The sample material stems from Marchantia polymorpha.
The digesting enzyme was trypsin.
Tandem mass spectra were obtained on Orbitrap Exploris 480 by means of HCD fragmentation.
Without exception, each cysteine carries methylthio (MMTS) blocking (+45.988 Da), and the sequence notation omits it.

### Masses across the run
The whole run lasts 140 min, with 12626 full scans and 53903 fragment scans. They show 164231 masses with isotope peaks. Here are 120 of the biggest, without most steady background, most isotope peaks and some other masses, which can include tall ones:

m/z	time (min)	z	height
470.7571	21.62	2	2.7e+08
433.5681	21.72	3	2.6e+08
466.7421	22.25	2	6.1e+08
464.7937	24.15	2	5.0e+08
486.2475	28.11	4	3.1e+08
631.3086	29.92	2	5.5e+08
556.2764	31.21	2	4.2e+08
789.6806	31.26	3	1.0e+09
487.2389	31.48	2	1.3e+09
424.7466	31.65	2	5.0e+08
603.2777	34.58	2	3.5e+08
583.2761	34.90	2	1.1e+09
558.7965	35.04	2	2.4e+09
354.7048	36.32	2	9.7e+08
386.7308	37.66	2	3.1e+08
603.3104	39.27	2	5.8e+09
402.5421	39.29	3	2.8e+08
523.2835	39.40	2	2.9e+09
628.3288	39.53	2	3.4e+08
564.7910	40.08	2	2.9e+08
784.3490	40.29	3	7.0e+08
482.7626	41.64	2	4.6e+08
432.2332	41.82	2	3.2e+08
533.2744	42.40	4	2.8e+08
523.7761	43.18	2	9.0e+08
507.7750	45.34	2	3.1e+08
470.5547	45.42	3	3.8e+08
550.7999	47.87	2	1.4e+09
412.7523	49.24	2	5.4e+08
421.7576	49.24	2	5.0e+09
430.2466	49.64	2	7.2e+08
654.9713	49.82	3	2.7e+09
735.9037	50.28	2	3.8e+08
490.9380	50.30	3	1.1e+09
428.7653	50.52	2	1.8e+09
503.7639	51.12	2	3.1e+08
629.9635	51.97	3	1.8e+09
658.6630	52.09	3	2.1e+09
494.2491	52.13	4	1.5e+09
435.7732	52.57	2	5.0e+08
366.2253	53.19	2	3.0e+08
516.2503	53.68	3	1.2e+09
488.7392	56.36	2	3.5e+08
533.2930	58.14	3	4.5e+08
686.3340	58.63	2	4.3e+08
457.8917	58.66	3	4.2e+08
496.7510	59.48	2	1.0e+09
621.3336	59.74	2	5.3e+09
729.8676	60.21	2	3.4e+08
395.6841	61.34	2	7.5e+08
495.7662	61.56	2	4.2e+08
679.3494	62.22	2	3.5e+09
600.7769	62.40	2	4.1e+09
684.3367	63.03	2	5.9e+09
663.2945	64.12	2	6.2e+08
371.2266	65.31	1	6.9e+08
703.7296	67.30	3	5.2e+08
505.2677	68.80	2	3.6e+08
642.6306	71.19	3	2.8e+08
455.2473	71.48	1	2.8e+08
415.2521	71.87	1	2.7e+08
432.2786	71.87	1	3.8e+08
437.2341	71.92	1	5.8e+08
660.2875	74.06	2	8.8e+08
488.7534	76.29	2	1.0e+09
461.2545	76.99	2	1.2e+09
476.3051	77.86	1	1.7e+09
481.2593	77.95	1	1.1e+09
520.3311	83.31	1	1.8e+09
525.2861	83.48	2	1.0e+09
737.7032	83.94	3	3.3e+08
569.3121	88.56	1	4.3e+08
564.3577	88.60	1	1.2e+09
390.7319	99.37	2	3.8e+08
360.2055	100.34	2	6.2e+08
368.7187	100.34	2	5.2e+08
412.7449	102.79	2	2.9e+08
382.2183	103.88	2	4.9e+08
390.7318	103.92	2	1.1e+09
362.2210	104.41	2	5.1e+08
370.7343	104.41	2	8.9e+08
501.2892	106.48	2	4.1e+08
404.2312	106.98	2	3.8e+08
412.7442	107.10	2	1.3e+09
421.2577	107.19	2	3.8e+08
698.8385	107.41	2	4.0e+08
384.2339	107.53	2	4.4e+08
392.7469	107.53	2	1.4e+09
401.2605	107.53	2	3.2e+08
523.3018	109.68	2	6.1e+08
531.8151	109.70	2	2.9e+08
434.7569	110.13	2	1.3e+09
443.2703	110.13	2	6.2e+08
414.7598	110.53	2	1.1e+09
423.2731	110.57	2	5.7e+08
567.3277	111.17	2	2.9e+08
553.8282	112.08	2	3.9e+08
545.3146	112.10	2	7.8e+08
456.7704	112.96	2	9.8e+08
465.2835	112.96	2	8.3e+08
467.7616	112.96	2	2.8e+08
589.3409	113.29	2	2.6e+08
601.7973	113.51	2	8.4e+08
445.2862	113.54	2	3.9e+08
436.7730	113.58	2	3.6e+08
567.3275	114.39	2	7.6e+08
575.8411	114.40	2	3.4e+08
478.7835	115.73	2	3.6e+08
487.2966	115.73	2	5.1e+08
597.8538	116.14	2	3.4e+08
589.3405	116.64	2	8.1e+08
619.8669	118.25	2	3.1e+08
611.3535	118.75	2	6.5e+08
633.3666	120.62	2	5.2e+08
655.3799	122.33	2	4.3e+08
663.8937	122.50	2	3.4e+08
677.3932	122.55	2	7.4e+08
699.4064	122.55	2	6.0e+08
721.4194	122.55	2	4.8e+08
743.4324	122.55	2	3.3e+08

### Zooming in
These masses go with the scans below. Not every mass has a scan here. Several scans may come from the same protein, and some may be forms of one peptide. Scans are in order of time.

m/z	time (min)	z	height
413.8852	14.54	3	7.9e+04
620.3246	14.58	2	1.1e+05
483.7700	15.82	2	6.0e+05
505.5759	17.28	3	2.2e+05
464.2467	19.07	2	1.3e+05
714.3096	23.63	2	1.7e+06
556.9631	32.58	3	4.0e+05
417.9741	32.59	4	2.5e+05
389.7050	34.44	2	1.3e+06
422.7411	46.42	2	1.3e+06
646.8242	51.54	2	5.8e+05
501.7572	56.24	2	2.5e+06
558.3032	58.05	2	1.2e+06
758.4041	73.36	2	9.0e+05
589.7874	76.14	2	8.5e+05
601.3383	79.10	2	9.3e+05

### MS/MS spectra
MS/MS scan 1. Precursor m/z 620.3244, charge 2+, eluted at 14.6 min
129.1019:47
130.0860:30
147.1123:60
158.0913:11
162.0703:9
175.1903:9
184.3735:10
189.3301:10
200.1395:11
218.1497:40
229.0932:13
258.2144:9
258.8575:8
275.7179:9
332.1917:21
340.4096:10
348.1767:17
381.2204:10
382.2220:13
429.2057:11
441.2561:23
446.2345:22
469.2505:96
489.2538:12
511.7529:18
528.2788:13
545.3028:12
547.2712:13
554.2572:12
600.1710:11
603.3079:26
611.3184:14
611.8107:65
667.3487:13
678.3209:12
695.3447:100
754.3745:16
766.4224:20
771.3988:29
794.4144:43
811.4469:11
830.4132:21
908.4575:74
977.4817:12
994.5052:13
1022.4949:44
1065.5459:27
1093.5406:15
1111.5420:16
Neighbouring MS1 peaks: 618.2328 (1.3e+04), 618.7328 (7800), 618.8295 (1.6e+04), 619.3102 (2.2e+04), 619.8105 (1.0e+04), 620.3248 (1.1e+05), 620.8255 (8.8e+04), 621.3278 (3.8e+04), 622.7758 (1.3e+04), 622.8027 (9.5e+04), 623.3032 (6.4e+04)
Potential peptides:
#1 RSPQPEVNNAK: high, 99%
Source protein: DCD domain-containing protein (Mp_6g13020, A0AAF6BRI3)
Peak labels: b(6) (695.3447); b(4) (469.2505); b(8) (908.4575); p-NH3²⁺ (611.8107); y(1) (147.1123); y(1)-H2O (129.1019); b(9) (1022.4949); b(7) (794.4144); y(2) (218.1497); y(1)-NH3 (130.0860); y(7) (771.3988); a(10) (1065.5459); a(4) (441.2561); y(4) (446.2345); y(3) (332.1917); a(7) (766.4224); b(9)²⁺ (511.7529); b(6)²⁺ (348.1767); y(7)-NH3 (754.3745); b(10) (1093.5406); p-H2O²⁺ (611.3184); int. NN (229.0932); a(9) (994.5052); y(5)-NH3 (528.2788); b(10)²⁺ (547.2712); a(6) (667.3487); int. PEVNN (554.2572); y(5) (545.3028); b(6)-NH3 (678.3209); y(4)-NH3 (429.2057); y(2)-H2O (200.1395)

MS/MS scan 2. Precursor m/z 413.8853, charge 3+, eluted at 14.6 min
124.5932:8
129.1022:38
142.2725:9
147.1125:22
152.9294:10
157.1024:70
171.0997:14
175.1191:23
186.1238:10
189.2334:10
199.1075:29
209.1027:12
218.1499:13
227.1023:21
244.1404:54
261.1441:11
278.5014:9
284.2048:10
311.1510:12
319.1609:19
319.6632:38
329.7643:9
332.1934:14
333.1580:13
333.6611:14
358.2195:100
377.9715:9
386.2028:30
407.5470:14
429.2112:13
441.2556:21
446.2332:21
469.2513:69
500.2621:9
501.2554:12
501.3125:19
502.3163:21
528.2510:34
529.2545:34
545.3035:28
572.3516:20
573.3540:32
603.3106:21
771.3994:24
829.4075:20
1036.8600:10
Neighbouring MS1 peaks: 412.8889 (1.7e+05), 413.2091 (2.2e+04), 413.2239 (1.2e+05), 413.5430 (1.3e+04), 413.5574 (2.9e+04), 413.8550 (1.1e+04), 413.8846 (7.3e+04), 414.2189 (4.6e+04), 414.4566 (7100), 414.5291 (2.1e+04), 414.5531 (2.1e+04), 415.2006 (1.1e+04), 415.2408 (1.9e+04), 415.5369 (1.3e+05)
The same neutral mass as scan 1, in a different charge state and at about the same time. Shared peaks include scan 1's b(4), y(1), y(2), y(3), y(4), y(5) and y(7).
Potential peptides:
#1 RSPQPEVNNAK: high, 99%
Source protein: DCD domain-containing protein (Mp_6g13020, A0AAF6BRI3)
Peak labels: b(4) (469.2513); b(2) (244.1404); y(1)-H2O (129.1022); y(7)²⁺ (386.2028); y(5) (545.3035); y(7) (771.3994); y(1) (147.1125); a(4) (441.2556); y(4) (446.2332); b(3)²⁺ (171.0997); y(3) (332.1934); y(2) (218.1499); y(4)-NH3 (429.2112)

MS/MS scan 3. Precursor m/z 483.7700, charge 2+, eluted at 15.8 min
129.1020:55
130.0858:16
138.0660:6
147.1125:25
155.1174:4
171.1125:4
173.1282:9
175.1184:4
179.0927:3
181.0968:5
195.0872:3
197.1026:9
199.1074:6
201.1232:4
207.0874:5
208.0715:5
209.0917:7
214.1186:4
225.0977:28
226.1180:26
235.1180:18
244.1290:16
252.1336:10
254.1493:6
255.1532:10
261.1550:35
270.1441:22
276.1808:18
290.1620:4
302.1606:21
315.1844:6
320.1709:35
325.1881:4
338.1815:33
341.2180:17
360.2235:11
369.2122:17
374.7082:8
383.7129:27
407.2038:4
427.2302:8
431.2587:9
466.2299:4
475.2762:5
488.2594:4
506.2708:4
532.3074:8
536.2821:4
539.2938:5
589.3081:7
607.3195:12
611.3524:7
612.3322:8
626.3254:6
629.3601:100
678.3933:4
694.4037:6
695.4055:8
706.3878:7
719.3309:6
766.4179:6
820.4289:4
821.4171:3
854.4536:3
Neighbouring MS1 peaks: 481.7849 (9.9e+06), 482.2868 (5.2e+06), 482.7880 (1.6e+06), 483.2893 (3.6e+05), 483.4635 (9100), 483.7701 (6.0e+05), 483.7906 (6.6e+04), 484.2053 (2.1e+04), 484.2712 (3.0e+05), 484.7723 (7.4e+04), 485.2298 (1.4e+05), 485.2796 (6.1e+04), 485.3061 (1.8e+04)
Potential peptides:
#1 LSHPTAVNK: high, 99%
Source protein: Auxin transport protein BIG (AXG93_4324s1370, A0A176VZX8)
Peak labels: y(6) (629.3601); y(1)-H2O (129.1020); y(2) (261.1550); b(3)-H2O (320.1709); b(3) (338.1815); int. SH (225.0977); y(7)²⁺ (383.7129); y(1) (147.1125); int. PTA (270.1441); int. HP (235.1180); int. PTAV (369.2122); y(1)-NH3 (130.0858); y(2)-NH3 (244.1290); b(6) (607.3195); y(3) (360.2235); int. PTA-H2O (252.1336); y(4) (431.2587); int. SH-CO (197.1026); a(2) (173.1282); y(7)-H2O²⁺ (374.7082); y(8)²⁺ (427.2302); y(6)-NH3 (612.3322); y(5) (532.3074); b(7) (706.3878); y(6)-H2O (611.3524); b(6)-H2O (589.3081); y(6)²⁺ (315.1844); int. PT (199.1074); y(7) (766.4179); int. SH-H2O (207.0874); int. PT-H2O (181.0968); a(7) (678.3933); int. AV (171.1125); int. VN (214.1186); b(2) (201.1232); b(5) (536.2821); int. HPTA (407.2038); b(8) (820.4289)

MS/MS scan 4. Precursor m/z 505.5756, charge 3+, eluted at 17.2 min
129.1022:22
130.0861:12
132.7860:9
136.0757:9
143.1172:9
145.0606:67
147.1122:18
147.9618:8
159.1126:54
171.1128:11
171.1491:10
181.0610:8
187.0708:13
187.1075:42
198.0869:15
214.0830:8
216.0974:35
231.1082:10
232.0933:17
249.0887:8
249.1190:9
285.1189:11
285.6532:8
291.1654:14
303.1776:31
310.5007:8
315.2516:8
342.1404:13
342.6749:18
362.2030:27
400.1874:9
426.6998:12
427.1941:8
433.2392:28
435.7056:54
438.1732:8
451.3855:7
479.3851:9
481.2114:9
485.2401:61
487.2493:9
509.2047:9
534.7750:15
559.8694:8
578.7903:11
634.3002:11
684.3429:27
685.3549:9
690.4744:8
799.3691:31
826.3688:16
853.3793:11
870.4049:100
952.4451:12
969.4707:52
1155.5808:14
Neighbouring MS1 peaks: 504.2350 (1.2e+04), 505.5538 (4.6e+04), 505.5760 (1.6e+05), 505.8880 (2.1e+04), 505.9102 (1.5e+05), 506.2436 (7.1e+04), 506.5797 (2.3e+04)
Potential peptides:
#1 SGSQSVVADNHAAGSK: high, 99%
Source protein: DCD domain-containing protein (Mp_6g13020, A0AAF6BRI3)
Peak labels: y(9) (870.4049); b(2) (145.0606); y(10)²⁺ (485.2401); int. SV-CO (159.1126); y(9)²⁺ (435.7056); y(10) (969.4707); int. SV (187.1075); int. SQ (216.0974); y(8) (799.3691); y(5) (433.2392); y(7) (684.3429); y(4) (362.2030); y(1)-H2O (129.1022); y(1) (147.1122); y(7)²⁺ (342.6749); b(3) (232.0933); int. SQ-H2O (198.0869); y(11)²⁺ (534.7750); y(3) (291.1654); y(12) (1155.5808); int. AD (187.0708); b(4)-H2O (342.1404); y(1)-NH3 (130.0861); y(9)-H2O²⁺ (426.6998); y(10)-NH3 (952.4451); y(9)-NH3 (853.3793); int. VA (171.1128); y(8)²⁺ (400.1874); int. VA-CO (143.1172); b(3)-H2O (214.0830); y(6)²⁺ (285.6532); int. ADNH (438.1732); y(9)-NH3²⁺ (427.1941)

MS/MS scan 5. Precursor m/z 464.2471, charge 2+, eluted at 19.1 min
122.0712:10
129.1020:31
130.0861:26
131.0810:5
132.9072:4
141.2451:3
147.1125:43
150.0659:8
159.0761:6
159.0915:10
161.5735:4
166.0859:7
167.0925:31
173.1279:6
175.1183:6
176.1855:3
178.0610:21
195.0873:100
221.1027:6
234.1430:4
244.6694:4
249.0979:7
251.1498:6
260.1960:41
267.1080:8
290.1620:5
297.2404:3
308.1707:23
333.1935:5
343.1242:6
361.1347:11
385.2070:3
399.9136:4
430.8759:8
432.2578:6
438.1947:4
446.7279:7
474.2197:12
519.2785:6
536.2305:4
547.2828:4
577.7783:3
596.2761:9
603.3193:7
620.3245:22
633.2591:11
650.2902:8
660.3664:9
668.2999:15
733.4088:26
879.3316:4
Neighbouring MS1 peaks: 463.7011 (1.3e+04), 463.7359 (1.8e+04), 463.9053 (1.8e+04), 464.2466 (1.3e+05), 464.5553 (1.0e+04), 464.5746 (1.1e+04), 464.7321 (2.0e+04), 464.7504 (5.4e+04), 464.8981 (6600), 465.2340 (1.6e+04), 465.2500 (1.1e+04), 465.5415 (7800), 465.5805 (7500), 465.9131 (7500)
Potential peptides:
#1 GHLTGSDIK: high, 99%
Source protein: Lipoxygenase (AXG93_1847s1470, A0A176VGX1)
Peak labels: b(2) (195.0873); y(1) (147.1125); y(2) (260.1960); y(1)-H2O (129.1020); a(2) (167.0925); y(1)-NH3 (130.0861); y(7) (733.4088); b(3) (308.1707); y(6) (620.3245); b(7) (668.2999); int. TGSD (361.1347); b(7)-H2O (650.2902); int. HL (251.1498); y(5) (519.2785); int. TG (159.0761); b(3)-H2O (290.1620); int. TG-CO (131.0810)

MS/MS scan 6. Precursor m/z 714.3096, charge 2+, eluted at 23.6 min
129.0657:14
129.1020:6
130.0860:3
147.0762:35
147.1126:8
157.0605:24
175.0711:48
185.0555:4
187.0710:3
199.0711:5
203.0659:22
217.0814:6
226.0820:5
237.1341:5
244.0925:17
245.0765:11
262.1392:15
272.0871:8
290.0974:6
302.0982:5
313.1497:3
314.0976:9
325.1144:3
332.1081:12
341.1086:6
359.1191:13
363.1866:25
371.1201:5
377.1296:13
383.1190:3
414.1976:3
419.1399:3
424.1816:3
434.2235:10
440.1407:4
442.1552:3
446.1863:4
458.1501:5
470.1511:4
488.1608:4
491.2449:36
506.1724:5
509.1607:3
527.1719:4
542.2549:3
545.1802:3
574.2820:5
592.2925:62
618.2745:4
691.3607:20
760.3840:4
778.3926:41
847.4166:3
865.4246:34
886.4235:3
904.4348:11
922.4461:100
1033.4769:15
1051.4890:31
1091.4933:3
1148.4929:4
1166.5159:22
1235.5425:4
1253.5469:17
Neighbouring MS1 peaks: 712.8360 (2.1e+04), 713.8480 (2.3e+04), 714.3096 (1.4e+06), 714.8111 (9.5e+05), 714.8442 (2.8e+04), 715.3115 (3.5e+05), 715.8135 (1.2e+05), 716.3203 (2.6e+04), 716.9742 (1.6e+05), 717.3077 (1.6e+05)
Potential peptides:
#1 SSSDEGSSVTGATDK: high, 99%
Source protein: Auxin transport protein BIG (AXG93_4324s1370, A0A176VZX8)
Peak labels: y(10) (922.4461); y(6) (592.2925); b(2) (175.0711); y(8) (778.3926); y(5) (491.2449); a(2) (147.0762); y(9) (865.4246); y(11) (1051.4890); y(3) (363.1866); b(2)-H2O (157.0605); y(12) (1166.5159); int. SD (203.0659); y(7) (691.3607); b(3)-H2O (244.0925); y(13) (1253.5469); y(11)-H2O (1033.4769); y(2) (262.1392); int. GA (129.0657); b(4) (377.1296); b(4)-H2O (359.1191); int. SDE (332.1081); int. DE (245.0765); y(10)-H2O (904.4348); y(4) (434.2235); int. SDE-H2O (314.0976); y(1) (147.1126); int. SSD-H2O (272.0871); int. TD (217.0814); y(1)-H2O (129.1020); int. SSD (290.0974); y(6)-H2O (574.2820); int. DEG (302.0982); int. TD-H2O (199.0711); b(5) (506.1724); int. SD-H2O (185.0555); y(8)-H2O (760.3840); b(5)-H2O (488.1608); y(13)-H2O (1235.5425); y(13)-H2O²⁺ (618.2745); b(6)-H2O (545.1802); int. EG (187.0710); y(9)-H2O (847.4166); int. SSDE (419.1399); y(1)-NH3 (130.0860)

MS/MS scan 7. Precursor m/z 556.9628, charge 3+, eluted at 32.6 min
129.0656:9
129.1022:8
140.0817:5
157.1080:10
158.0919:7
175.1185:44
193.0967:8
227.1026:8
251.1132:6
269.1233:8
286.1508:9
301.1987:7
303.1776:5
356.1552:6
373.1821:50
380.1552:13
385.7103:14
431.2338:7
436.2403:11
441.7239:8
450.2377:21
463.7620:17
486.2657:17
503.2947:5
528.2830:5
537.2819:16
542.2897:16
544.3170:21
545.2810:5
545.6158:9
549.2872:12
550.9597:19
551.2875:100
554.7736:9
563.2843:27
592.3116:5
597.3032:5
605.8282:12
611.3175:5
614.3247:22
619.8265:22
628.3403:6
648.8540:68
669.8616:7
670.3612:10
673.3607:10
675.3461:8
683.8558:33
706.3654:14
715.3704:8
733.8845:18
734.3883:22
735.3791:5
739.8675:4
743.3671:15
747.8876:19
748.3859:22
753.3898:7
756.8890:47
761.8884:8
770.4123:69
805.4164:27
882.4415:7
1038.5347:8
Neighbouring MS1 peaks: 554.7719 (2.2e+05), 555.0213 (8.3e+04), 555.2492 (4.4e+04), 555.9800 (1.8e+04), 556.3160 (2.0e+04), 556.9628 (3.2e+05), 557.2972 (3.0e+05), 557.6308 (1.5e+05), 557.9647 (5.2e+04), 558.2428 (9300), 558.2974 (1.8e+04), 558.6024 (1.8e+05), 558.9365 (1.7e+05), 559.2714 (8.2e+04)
Potential peptides:
#1 RTDLQERPELQQR: high, 99%
Source protein: Auxin transport protein BIG (AXG93_4324s1370, A0A176VZX8)
Peak labels: p-NH3³⁺ (551.2875); y(6) (770.4123); y(10)²⁺ (648.8540); b(3) (373.1821); y(12)²⁺ (756.8890); y(1) (175.1185); b(11)²⁺ (683.8558); b(9)²⁺ (563.2843); b(5) (614.3247); b(12)²⁺+i (748.3859); b(10)²⁺ (619.8265); b(7)²⁺ (450.2377); y(4) (544.3170); p-H2O³⁺ (550.9597); b(12)²⁺ (747.8876); b(4) (486.2657); y(7)²⁺ (463.7620); b(6) (743.3671); y(6)²⁺ (385.7103); y(11)²⁺ (706.3654); y(1)-H2O (157.1080); y(5) (673.3607); y(2)-NH3 (286.1508); b(9)-NH3²⁺ (554.7736); a(6) (715.3704); b(11)-NH3²⁺ (675.3461); int. PE (227.1026); b(7)-NH3²⁺ (441.7239); y(8)-NH3 (1038.5347); y(1)-NH3 (158.0919); y(3) (431.2338); y(6)-NH3 (753.3898); b(7)-NH3 (882.4415); b(3)-NH3 (356.1552); b(5)-NH3 (597.3032); y(8)²⁺ (528.2830); b(10)-NH3²⁺ (611.3175); y(2) (303.1776); y(9)²⁺ (592.3116)

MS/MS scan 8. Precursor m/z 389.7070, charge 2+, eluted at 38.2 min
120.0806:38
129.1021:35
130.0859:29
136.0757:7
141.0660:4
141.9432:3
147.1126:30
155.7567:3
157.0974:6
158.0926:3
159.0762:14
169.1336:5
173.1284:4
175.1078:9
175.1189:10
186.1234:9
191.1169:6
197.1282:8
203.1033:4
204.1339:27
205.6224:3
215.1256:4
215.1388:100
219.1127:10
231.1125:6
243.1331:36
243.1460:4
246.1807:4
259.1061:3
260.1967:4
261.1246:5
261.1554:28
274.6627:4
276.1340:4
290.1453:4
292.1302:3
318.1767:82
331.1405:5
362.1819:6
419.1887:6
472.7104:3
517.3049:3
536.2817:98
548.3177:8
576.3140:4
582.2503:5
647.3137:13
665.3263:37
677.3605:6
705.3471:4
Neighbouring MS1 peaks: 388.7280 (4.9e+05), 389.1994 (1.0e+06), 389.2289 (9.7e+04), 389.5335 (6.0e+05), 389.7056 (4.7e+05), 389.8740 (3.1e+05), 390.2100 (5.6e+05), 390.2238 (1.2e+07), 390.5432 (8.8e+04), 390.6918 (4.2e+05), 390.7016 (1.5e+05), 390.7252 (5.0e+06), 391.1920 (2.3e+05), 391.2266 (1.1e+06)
Potential peptides:
#1 LEFAGGGK: fairly high, 95%
Source protein: Structural maintenance of chromosomes protein (AXG93_2818s1270, A0A176VXA4)
Peak labels: a(2) (215.1388); y(6) (536.2817); y(4) (318.1767); immonium F (120.0806); y(7) (665.3263); b(2) (243.1331); y(1)-H2O (129.1021); y(1) (147.1126); y(1)-NH3 (130.0859); y(3) (261.1554); y(2) (204.1339); y(7)-H2O (647.3137); int. FA (219.1127); y(2)-H2O (186.1234); int. FA-CO (191.1169); int. FAG (276.1340); y(3)-H2O (243.1460)

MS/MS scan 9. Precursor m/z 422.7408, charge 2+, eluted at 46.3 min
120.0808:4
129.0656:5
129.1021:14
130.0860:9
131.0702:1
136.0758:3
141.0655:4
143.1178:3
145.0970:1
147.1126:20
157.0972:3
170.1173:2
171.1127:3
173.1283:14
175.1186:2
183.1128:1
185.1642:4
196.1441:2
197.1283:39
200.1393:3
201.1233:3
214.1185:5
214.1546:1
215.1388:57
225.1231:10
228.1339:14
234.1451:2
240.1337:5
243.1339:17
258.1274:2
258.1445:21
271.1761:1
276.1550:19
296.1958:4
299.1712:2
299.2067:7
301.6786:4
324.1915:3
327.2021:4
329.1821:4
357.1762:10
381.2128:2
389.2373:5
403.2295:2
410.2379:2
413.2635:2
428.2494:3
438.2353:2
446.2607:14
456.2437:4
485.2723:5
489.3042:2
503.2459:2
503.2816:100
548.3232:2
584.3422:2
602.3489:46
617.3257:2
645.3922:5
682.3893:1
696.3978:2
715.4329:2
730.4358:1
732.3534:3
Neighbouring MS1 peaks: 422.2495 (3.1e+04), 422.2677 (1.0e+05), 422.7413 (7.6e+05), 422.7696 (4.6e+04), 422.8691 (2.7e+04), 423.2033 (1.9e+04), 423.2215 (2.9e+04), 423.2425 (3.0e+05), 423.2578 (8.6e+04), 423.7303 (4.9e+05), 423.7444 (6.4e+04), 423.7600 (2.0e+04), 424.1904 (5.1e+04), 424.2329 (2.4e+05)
Potential peptides:
#1 ELVGGLEK: high, 99%
Source protein: Uncharacterized protein (AXG93_3128s1140, A0A176WED1)
Peak labels: y(5) (503.2816); a(2) (215.1388); y(6) (602.3489); y(2)-H2O (258.1445); y(1) (147.1126); y(2) (276.1550); b(2) (243.1339); y(4) (446.2607); int. GGL (228.1339); y(1)-H2O (129.1021); b(2)-H2O (225.1231); int. GGLE (357.1762); y(1)-NH3 (130.0860); int. VGG (214.1185); y(5)-H2O (485.2723); y(3) (389.2373); int. LVGG (327.2021); y(6)²⁺ (301.6786); b(5) (456.2437); int. GL (171.1127); b(3)-H2O (324.1915); y(4)-H2O (428.2494); int. VG (157.0972); int. GL-CO (143.1178); y(7) (715.4329); b(5)-H2O (438.2353); b(4)-H2O (381.2128); y(6)-H2O (584.3422)

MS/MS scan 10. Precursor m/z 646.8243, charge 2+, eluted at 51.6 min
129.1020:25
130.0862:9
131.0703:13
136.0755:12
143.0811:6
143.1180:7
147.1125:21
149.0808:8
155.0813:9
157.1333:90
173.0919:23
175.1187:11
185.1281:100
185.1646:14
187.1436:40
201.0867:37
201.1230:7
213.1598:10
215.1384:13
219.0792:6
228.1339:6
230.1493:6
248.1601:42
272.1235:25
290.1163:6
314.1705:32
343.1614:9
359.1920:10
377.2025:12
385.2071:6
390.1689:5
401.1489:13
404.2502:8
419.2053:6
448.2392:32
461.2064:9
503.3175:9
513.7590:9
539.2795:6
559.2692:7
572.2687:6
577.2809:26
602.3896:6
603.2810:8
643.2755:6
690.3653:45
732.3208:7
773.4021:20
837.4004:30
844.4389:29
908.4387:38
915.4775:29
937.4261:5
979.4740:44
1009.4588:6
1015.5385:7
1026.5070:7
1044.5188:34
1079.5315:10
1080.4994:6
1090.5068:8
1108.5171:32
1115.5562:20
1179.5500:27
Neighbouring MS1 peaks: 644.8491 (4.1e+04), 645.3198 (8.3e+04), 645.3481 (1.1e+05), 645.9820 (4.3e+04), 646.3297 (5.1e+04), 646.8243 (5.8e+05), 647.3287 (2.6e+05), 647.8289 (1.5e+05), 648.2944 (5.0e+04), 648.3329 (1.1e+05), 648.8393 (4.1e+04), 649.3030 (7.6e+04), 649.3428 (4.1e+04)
Potential peptides:
#1 IAEAAM(+15.99)LEAETK: high, 99%
Source protein: Uncharacterized protein (AXG93_3128s1140, A0A176WED1)
Peak labels: b(2) (185.1281); a(2) (157.1333); y(6) (690.3653); y(9) (979.4740); y(2) (248.1601); y(8) (908.4387); int. AE (201.0867); y(10)-CH4SO (1044.5188); y(4) (448.2392); b(3) (314.1705); y(10) (1108.5171); y(7) (837.4004); y(8)-CH4SO (844.4389); y(9)-CH4SO (915.4775); y(11) (1179.5500); y(5) (577.2809); y(1)-H2O (129.1020); int. AEA (272.1235); int. AE-CO (173.0919); y(1) (147.1125); y(7)-CH4SO (773.4021); y(11)-CH4SO (1115.5562); y(3) (377.2025); y(3)-H2O (359.1920); int. AEAA (343.1614); int. AM(+15.99)LE (461.2064); y(1)-NH3 (130.0862); b(6) (603.2810); y(10)-H2O (1090.5068); y(5)-H2O (559.2692); b(4) (385.2071); int. AAM(+15.99) (290.1163); b(6)-CH4SO (539.2795); int. AA (143.0811); y(7)²⁺ (419.2053); int. AM(+15.99) (219.0792); y(2)-H2O (230.1493); int. M(+15.99)LE (390.1689)

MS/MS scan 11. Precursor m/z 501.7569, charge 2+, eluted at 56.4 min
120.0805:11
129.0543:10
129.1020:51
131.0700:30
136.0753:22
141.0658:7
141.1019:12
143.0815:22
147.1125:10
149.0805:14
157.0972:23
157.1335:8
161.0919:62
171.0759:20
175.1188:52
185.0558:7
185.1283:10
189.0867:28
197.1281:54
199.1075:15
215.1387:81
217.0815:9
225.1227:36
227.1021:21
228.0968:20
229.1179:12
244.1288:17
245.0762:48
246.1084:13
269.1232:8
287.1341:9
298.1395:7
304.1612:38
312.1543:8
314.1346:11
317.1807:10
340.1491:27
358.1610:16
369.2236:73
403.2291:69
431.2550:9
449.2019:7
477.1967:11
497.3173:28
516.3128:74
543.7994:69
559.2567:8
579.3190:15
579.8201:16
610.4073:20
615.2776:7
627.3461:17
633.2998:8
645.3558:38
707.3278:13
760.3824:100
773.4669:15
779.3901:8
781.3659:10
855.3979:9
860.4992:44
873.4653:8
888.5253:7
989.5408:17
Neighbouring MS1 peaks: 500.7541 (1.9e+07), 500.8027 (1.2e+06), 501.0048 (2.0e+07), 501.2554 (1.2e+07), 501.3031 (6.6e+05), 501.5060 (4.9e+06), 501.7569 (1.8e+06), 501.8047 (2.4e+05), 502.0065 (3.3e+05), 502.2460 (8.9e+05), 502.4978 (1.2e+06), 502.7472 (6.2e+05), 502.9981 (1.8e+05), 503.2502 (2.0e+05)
Potential peptides:
#1 ELDEIVER: high, 99%
Source protein: Structural maintenance of chromosomes protein (AXG93_2818s1270, A0A176VXA4)
Peak labels: y(6) (760.3824); a(2) (215.1387); y(4) (516.3128); y(3) (403.2291); y(1) (175.1188); y(2) (304.1612); y(5) (645.3558); b(2)-H2O (225.1227); b(3)-H2O (340.1491); y(5)-H2O (627.3461); b(3) (358.1610); y(2)-NH3 (287.1341); y(7) (873.4653)

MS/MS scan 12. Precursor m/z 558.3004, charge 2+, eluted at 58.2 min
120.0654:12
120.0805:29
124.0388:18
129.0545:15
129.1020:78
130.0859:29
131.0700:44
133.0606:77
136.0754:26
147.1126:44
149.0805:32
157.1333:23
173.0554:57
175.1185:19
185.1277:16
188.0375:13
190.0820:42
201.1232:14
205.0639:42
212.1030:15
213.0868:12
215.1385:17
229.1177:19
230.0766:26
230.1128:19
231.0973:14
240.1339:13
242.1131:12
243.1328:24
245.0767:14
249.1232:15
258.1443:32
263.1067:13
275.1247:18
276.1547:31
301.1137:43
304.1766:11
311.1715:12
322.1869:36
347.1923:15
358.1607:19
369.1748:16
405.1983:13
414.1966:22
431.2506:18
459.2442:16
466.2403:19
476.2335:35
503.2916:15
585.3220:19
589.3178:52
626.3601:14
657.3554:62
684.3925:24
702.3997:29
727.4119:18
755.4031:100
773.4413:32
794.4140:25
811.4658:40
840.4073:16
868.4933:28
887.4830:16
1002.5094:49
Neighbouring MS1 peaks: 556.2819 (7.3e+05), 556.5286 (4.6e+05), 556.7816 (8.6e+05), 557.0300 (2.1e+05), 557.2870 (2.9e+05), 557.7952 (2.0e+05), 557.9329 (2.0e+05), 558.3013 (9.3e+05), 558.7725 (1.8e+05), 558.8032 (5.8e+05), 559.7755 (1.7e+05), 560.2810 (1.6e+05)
Potential peptides:
#1 LN(+0.98)NAILAEEK: high, 99%
Source protein: Adenosine kinase (AXG93_48s1130, A0A176VX86)
Peak labels: y(1)-H2O (129.1020); y(5) (589.3178); y(9) (1002.5094); y(1) (147.1126); int. N(+0.98)NA (301.1137); y(4) (476.2335); y(7) (773.4413); y(2)-H2O (258.1443); y(2) (276.1547); y(1)-NH3 (130.0859); y(6) (702.3997); y(6)-H2O (684.3925); b(4) (414.1966); b(2) (229.1177); y(8) (887.4830); a(2) (201.1232); y(3) (405.1983)

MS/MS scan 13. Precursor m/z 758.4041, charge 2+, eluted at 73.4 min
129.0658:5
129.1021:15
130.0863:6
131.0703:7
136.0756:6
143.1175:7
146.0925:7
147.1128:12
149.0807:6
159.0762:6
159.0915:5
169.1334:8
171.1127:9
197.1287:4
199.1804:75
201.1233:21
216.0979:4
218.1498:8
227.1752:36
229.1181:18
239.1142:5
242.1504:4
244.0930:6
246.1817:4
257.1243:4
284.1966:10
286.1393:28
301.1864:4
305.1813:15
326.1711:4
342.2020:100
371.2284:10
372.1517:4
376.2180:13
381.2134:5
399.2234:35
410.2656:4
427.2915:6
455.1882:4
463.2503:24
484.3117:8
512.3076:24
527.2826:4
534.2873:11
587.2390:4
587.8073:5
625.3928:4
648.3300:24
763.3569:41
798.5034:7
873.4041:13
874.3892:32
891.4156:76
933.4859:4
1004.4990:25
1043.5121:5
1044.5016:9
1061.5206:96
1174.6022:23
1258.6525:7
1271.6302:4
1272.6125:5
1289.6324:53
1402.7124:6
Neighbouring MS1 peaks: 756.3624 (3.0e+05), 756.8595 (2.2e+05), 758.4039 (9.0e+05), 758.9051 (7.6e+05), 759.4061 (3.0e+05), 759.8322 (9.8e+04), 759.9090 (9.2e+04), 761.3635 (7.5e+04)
Potential peptides:
#1 ILDLGIQDNASASAK: high, 99%
Source protein: Protein SQS1 (AXG93_1593s1170, A0A176WLX5)
Peak labels: b(3) (342.2020); y(11) (1061.5206); y(9) (891.4156); a(2) (199.1804); y(13) (1289.6324); y(8) (763.3569); b(2) (227.1752); int. LDLG (399.2234); y(9)-NH3 (874.3892); int. DLG (286.1393); y(10) (1004.4990); y(7) (648.3300); y(5) (463.2503); b(5) (512.3076); y(12) (1174.6022); y(2)-NH3 (201.1233); int. LD (229.1181); y(3) (305.1813); y(1)-H2O (129.1021); y(9)-H2O (873.4041); y(4) (376.2180); y(1) (147.1128); y(6) (534.2873); int. LGI (284.1966); int. LG (171.1127); y(11)-NH3 (1044.5016); a(5) (484.3117); y(2) (218.1498); int. LG-CO (143.1175); y(14) (1402.7124); y(1)-NH3 (130.0863); int. QD (244.0930); int. AS (159.0762); y(13)-NH3 (1272.6125); y(11)-H2O (1043.5121); y(12)²⁺ (587.8073); int. QD-CO (216.0979); y(13)-H2O (1271.6302); int. IQ (242.1504); b(6) (625.3928)

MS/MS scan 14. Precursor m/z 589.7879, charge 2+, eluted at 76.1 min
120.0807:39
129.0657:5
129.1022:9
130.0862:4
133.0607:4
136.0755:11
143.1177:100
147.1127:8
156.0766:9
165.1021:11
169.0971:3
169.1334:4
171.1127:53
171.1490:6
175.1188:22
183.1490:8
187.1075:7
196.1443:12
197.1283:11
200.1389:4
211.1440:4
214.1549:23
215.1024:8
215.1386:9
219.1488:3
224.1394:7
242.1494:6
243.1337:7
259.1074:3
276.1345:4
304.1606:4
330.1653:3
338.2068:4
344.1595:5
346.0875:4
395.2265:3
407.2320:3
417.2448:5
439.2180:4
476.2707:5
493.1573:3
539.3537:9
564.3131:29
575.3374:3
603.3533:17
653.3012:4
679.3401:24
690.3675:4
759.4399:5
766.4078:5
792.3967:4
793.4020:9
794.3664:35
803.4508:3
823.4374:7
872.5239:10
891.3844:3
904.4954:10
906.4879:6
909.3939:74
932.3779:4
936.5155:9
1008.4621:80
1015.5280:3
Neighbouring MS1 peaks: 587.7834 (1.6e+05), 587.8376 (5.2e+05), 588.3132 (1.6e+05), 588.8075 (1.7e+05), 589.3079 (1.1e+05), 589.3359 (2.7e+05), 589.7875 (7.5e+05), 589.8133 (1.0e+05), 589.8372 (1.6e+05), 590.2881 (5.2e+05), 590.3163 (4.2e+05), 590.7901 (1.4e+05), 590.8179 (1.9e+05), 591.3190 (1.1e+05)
Potential peptides:
#1 AVVDDDFLER: high, 99%
Source protein: Adenosine kinase (AXG93_48s1130, A0A176VX86)
Peak labels: a(2) (143.1177); y(8) (1008.4621); y(7) (909.3939); b(2) (171.1127); immonium F (120.0807); y(6) (794.3664); y(4) (564.3131); y(5) (679.3401); y(1) (175.1188); int. LE-CO (215.1386); int. VD (215.1024); int. LE (243.1337); int. VD-CO (187.1075); y(3) (417.2448); y(2) (304.1606); int. DDD (346.0875); y(7)-H2O (891.3844); int. DDDF (493.1573)

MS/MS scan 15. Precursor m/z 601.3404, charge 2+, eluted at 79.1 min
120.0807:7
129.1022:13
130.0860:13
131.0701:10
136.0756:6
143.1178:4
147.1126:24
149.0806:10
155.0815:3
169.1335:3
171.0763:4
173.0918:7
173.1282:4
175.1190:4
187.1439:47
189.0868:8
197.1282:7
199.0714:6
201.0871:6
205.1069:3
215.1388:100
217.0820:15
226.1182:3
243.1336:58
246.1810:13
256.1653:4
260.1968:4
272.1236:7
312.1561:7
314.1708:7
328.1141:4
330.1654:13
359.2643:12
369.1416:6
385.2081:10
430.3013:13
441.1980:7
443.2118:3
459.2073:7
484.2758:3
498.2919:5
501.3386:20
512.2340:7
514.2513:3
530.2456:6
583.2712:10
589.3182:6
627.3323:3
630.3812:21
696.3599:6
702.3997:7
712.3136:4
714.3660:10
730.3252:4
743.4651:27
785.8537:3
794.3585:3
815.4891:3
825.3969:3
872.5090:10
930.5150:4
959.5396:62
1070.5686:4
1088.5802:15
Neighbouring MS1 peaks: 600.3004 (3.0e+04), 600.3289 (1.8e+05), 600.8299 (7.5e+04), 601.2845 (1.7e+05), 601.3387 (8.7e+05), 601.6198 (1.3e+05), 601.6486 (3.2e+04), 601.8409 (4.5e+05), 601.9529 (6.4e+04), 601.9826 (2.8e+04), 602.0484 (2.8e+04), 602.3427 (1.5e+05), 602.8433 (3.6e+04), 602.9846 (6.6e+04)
Potential peptides:
#1 LESELEAALVK: fairly high, 90%
Source protein: Uncharacterized protein (AXG93_3128s1140, A0A176WED1)
Peak labels: a(2) (215.1388); y(9) (959.5396); b(2) (243.1336); y(7) (743.4651); y(1) (147.1126); y(6) (630.3812); y(5) (501.3386); y(10) (1088.5802); int. ES (217.0820); y(4) (430.3013); y(1)-H2O (129.1022); y(1)-NH3 (130.0860); y(2) (246.1810); b(3) (330.1654); y(3) (359.2643); int. LEAA (385.2081); y(8) (872.5090); int. ES-CO (189.0868); b(4)-H2O (441.1980); b(4) (459.2073); int. EAA (272.1236); int. EA-CO (173.0918); b(3)-H2O (312.1561); int. LEA (314.1708); int. ES-H2O (199.0714); int. EA (201.0871); int. AAL (256.1653); y(10)-H2O (1070.5686); int. ELEA (443.2118); b(8)-H2O (825.3969)

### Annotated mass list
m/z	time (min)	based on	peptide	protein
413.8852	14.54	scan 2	RSPQPEVNNAK	DCD domain-containing protein (A0AAF6BRI3)
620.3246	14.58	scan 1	RSPQPEVNNAK	DCD domain-containing protein (A0AAF6BRI3)
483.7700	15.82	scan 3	LSHPTAVNK	Auxin transport protein BIG (A0A176VZX8)
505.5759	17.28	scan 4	SGSQSVVADNHAAGSK	DCD domain-containing protein (A0AAF6BRI3)
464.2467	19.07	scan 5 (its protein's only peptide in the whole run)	GHLTGSDIK	Lipoxygenase (A0A176VGX1) (rests on one peptide)
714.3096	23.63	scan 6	SSSDEGSSVTGATDK	Auxin transport protein BIG (A0A176VZX8)
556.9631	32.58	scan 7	RTDLQERPELQQR	Auxin transport protein BIG (A0A176VZX8)
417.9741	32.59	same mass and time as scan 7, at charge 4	RTDLQERPELQQR	Auxin transport protein BIG (A0A176VZX8)
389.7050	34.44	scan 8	LEFAGGGK	Structural maintenance of chromosomes protein (A0A176VXA4)
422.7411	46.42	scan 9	ELVGGLEK	Uncharacterized protein (A0A176WED1)
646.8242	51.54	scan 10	IAEAAM(+15.99)LEAETK	Uncharacterized protein (A0A176WED1)
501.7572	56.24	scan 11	ELDEIVER	Structural maintenance of chromosomes protein (A0A176VXA4)
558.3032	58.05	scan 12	LN(+0.98)NAILAEEK	Adenosine kinase (A0A176VX86)
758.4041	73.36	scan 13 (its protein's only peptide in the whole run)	ILDLGIQDNASASAK	Protein SQS1 (A0A176WLX5) (rests on one peptide)
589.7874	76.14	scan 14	AVVDDDFLER	Adenosine kinase (A0A176VX86)
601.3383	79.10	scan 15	LESELEAALVK	Uncharacterized protein (A0A176WED1)

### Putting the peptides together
- Scans 1, 2 and 4: 2 peptides of DCD domain-containing protein (Mp_6g13020, A0AAF6BRI3). These scans cover residues 6-16 and 535-550 of its 1381 residues.
- Scans 3, 6 and 7: 3 peptides of Auxin transport protein BIG (AXG93_4324s1370, A0A176VZX8). These scans cover residues 3250-3264, 3927-3939 and 4549-4557 of its 5254 residues.
- Scans 8 and 11: 2 peptides of Structural maintenance of chromosomes protein (AXG93_2818s1270, A0A176VXA4). These scans cover residues 802-809 and 835-842 of its 1239 residues.
- Scans 9, 10 and 15: 3 peptides of Uncharacterized protein (AXG93_3128s1140, A0A176WED1). These scans cover residues 109-116, 162-172 and 238-249 of its 508 residues.
- Scans 12 and 14: 2 peptides of Adenosine kinase (AXG93_48s1130, A0A176VX86). These scans cover residues 27-36 and 41-50 of its 349 residues.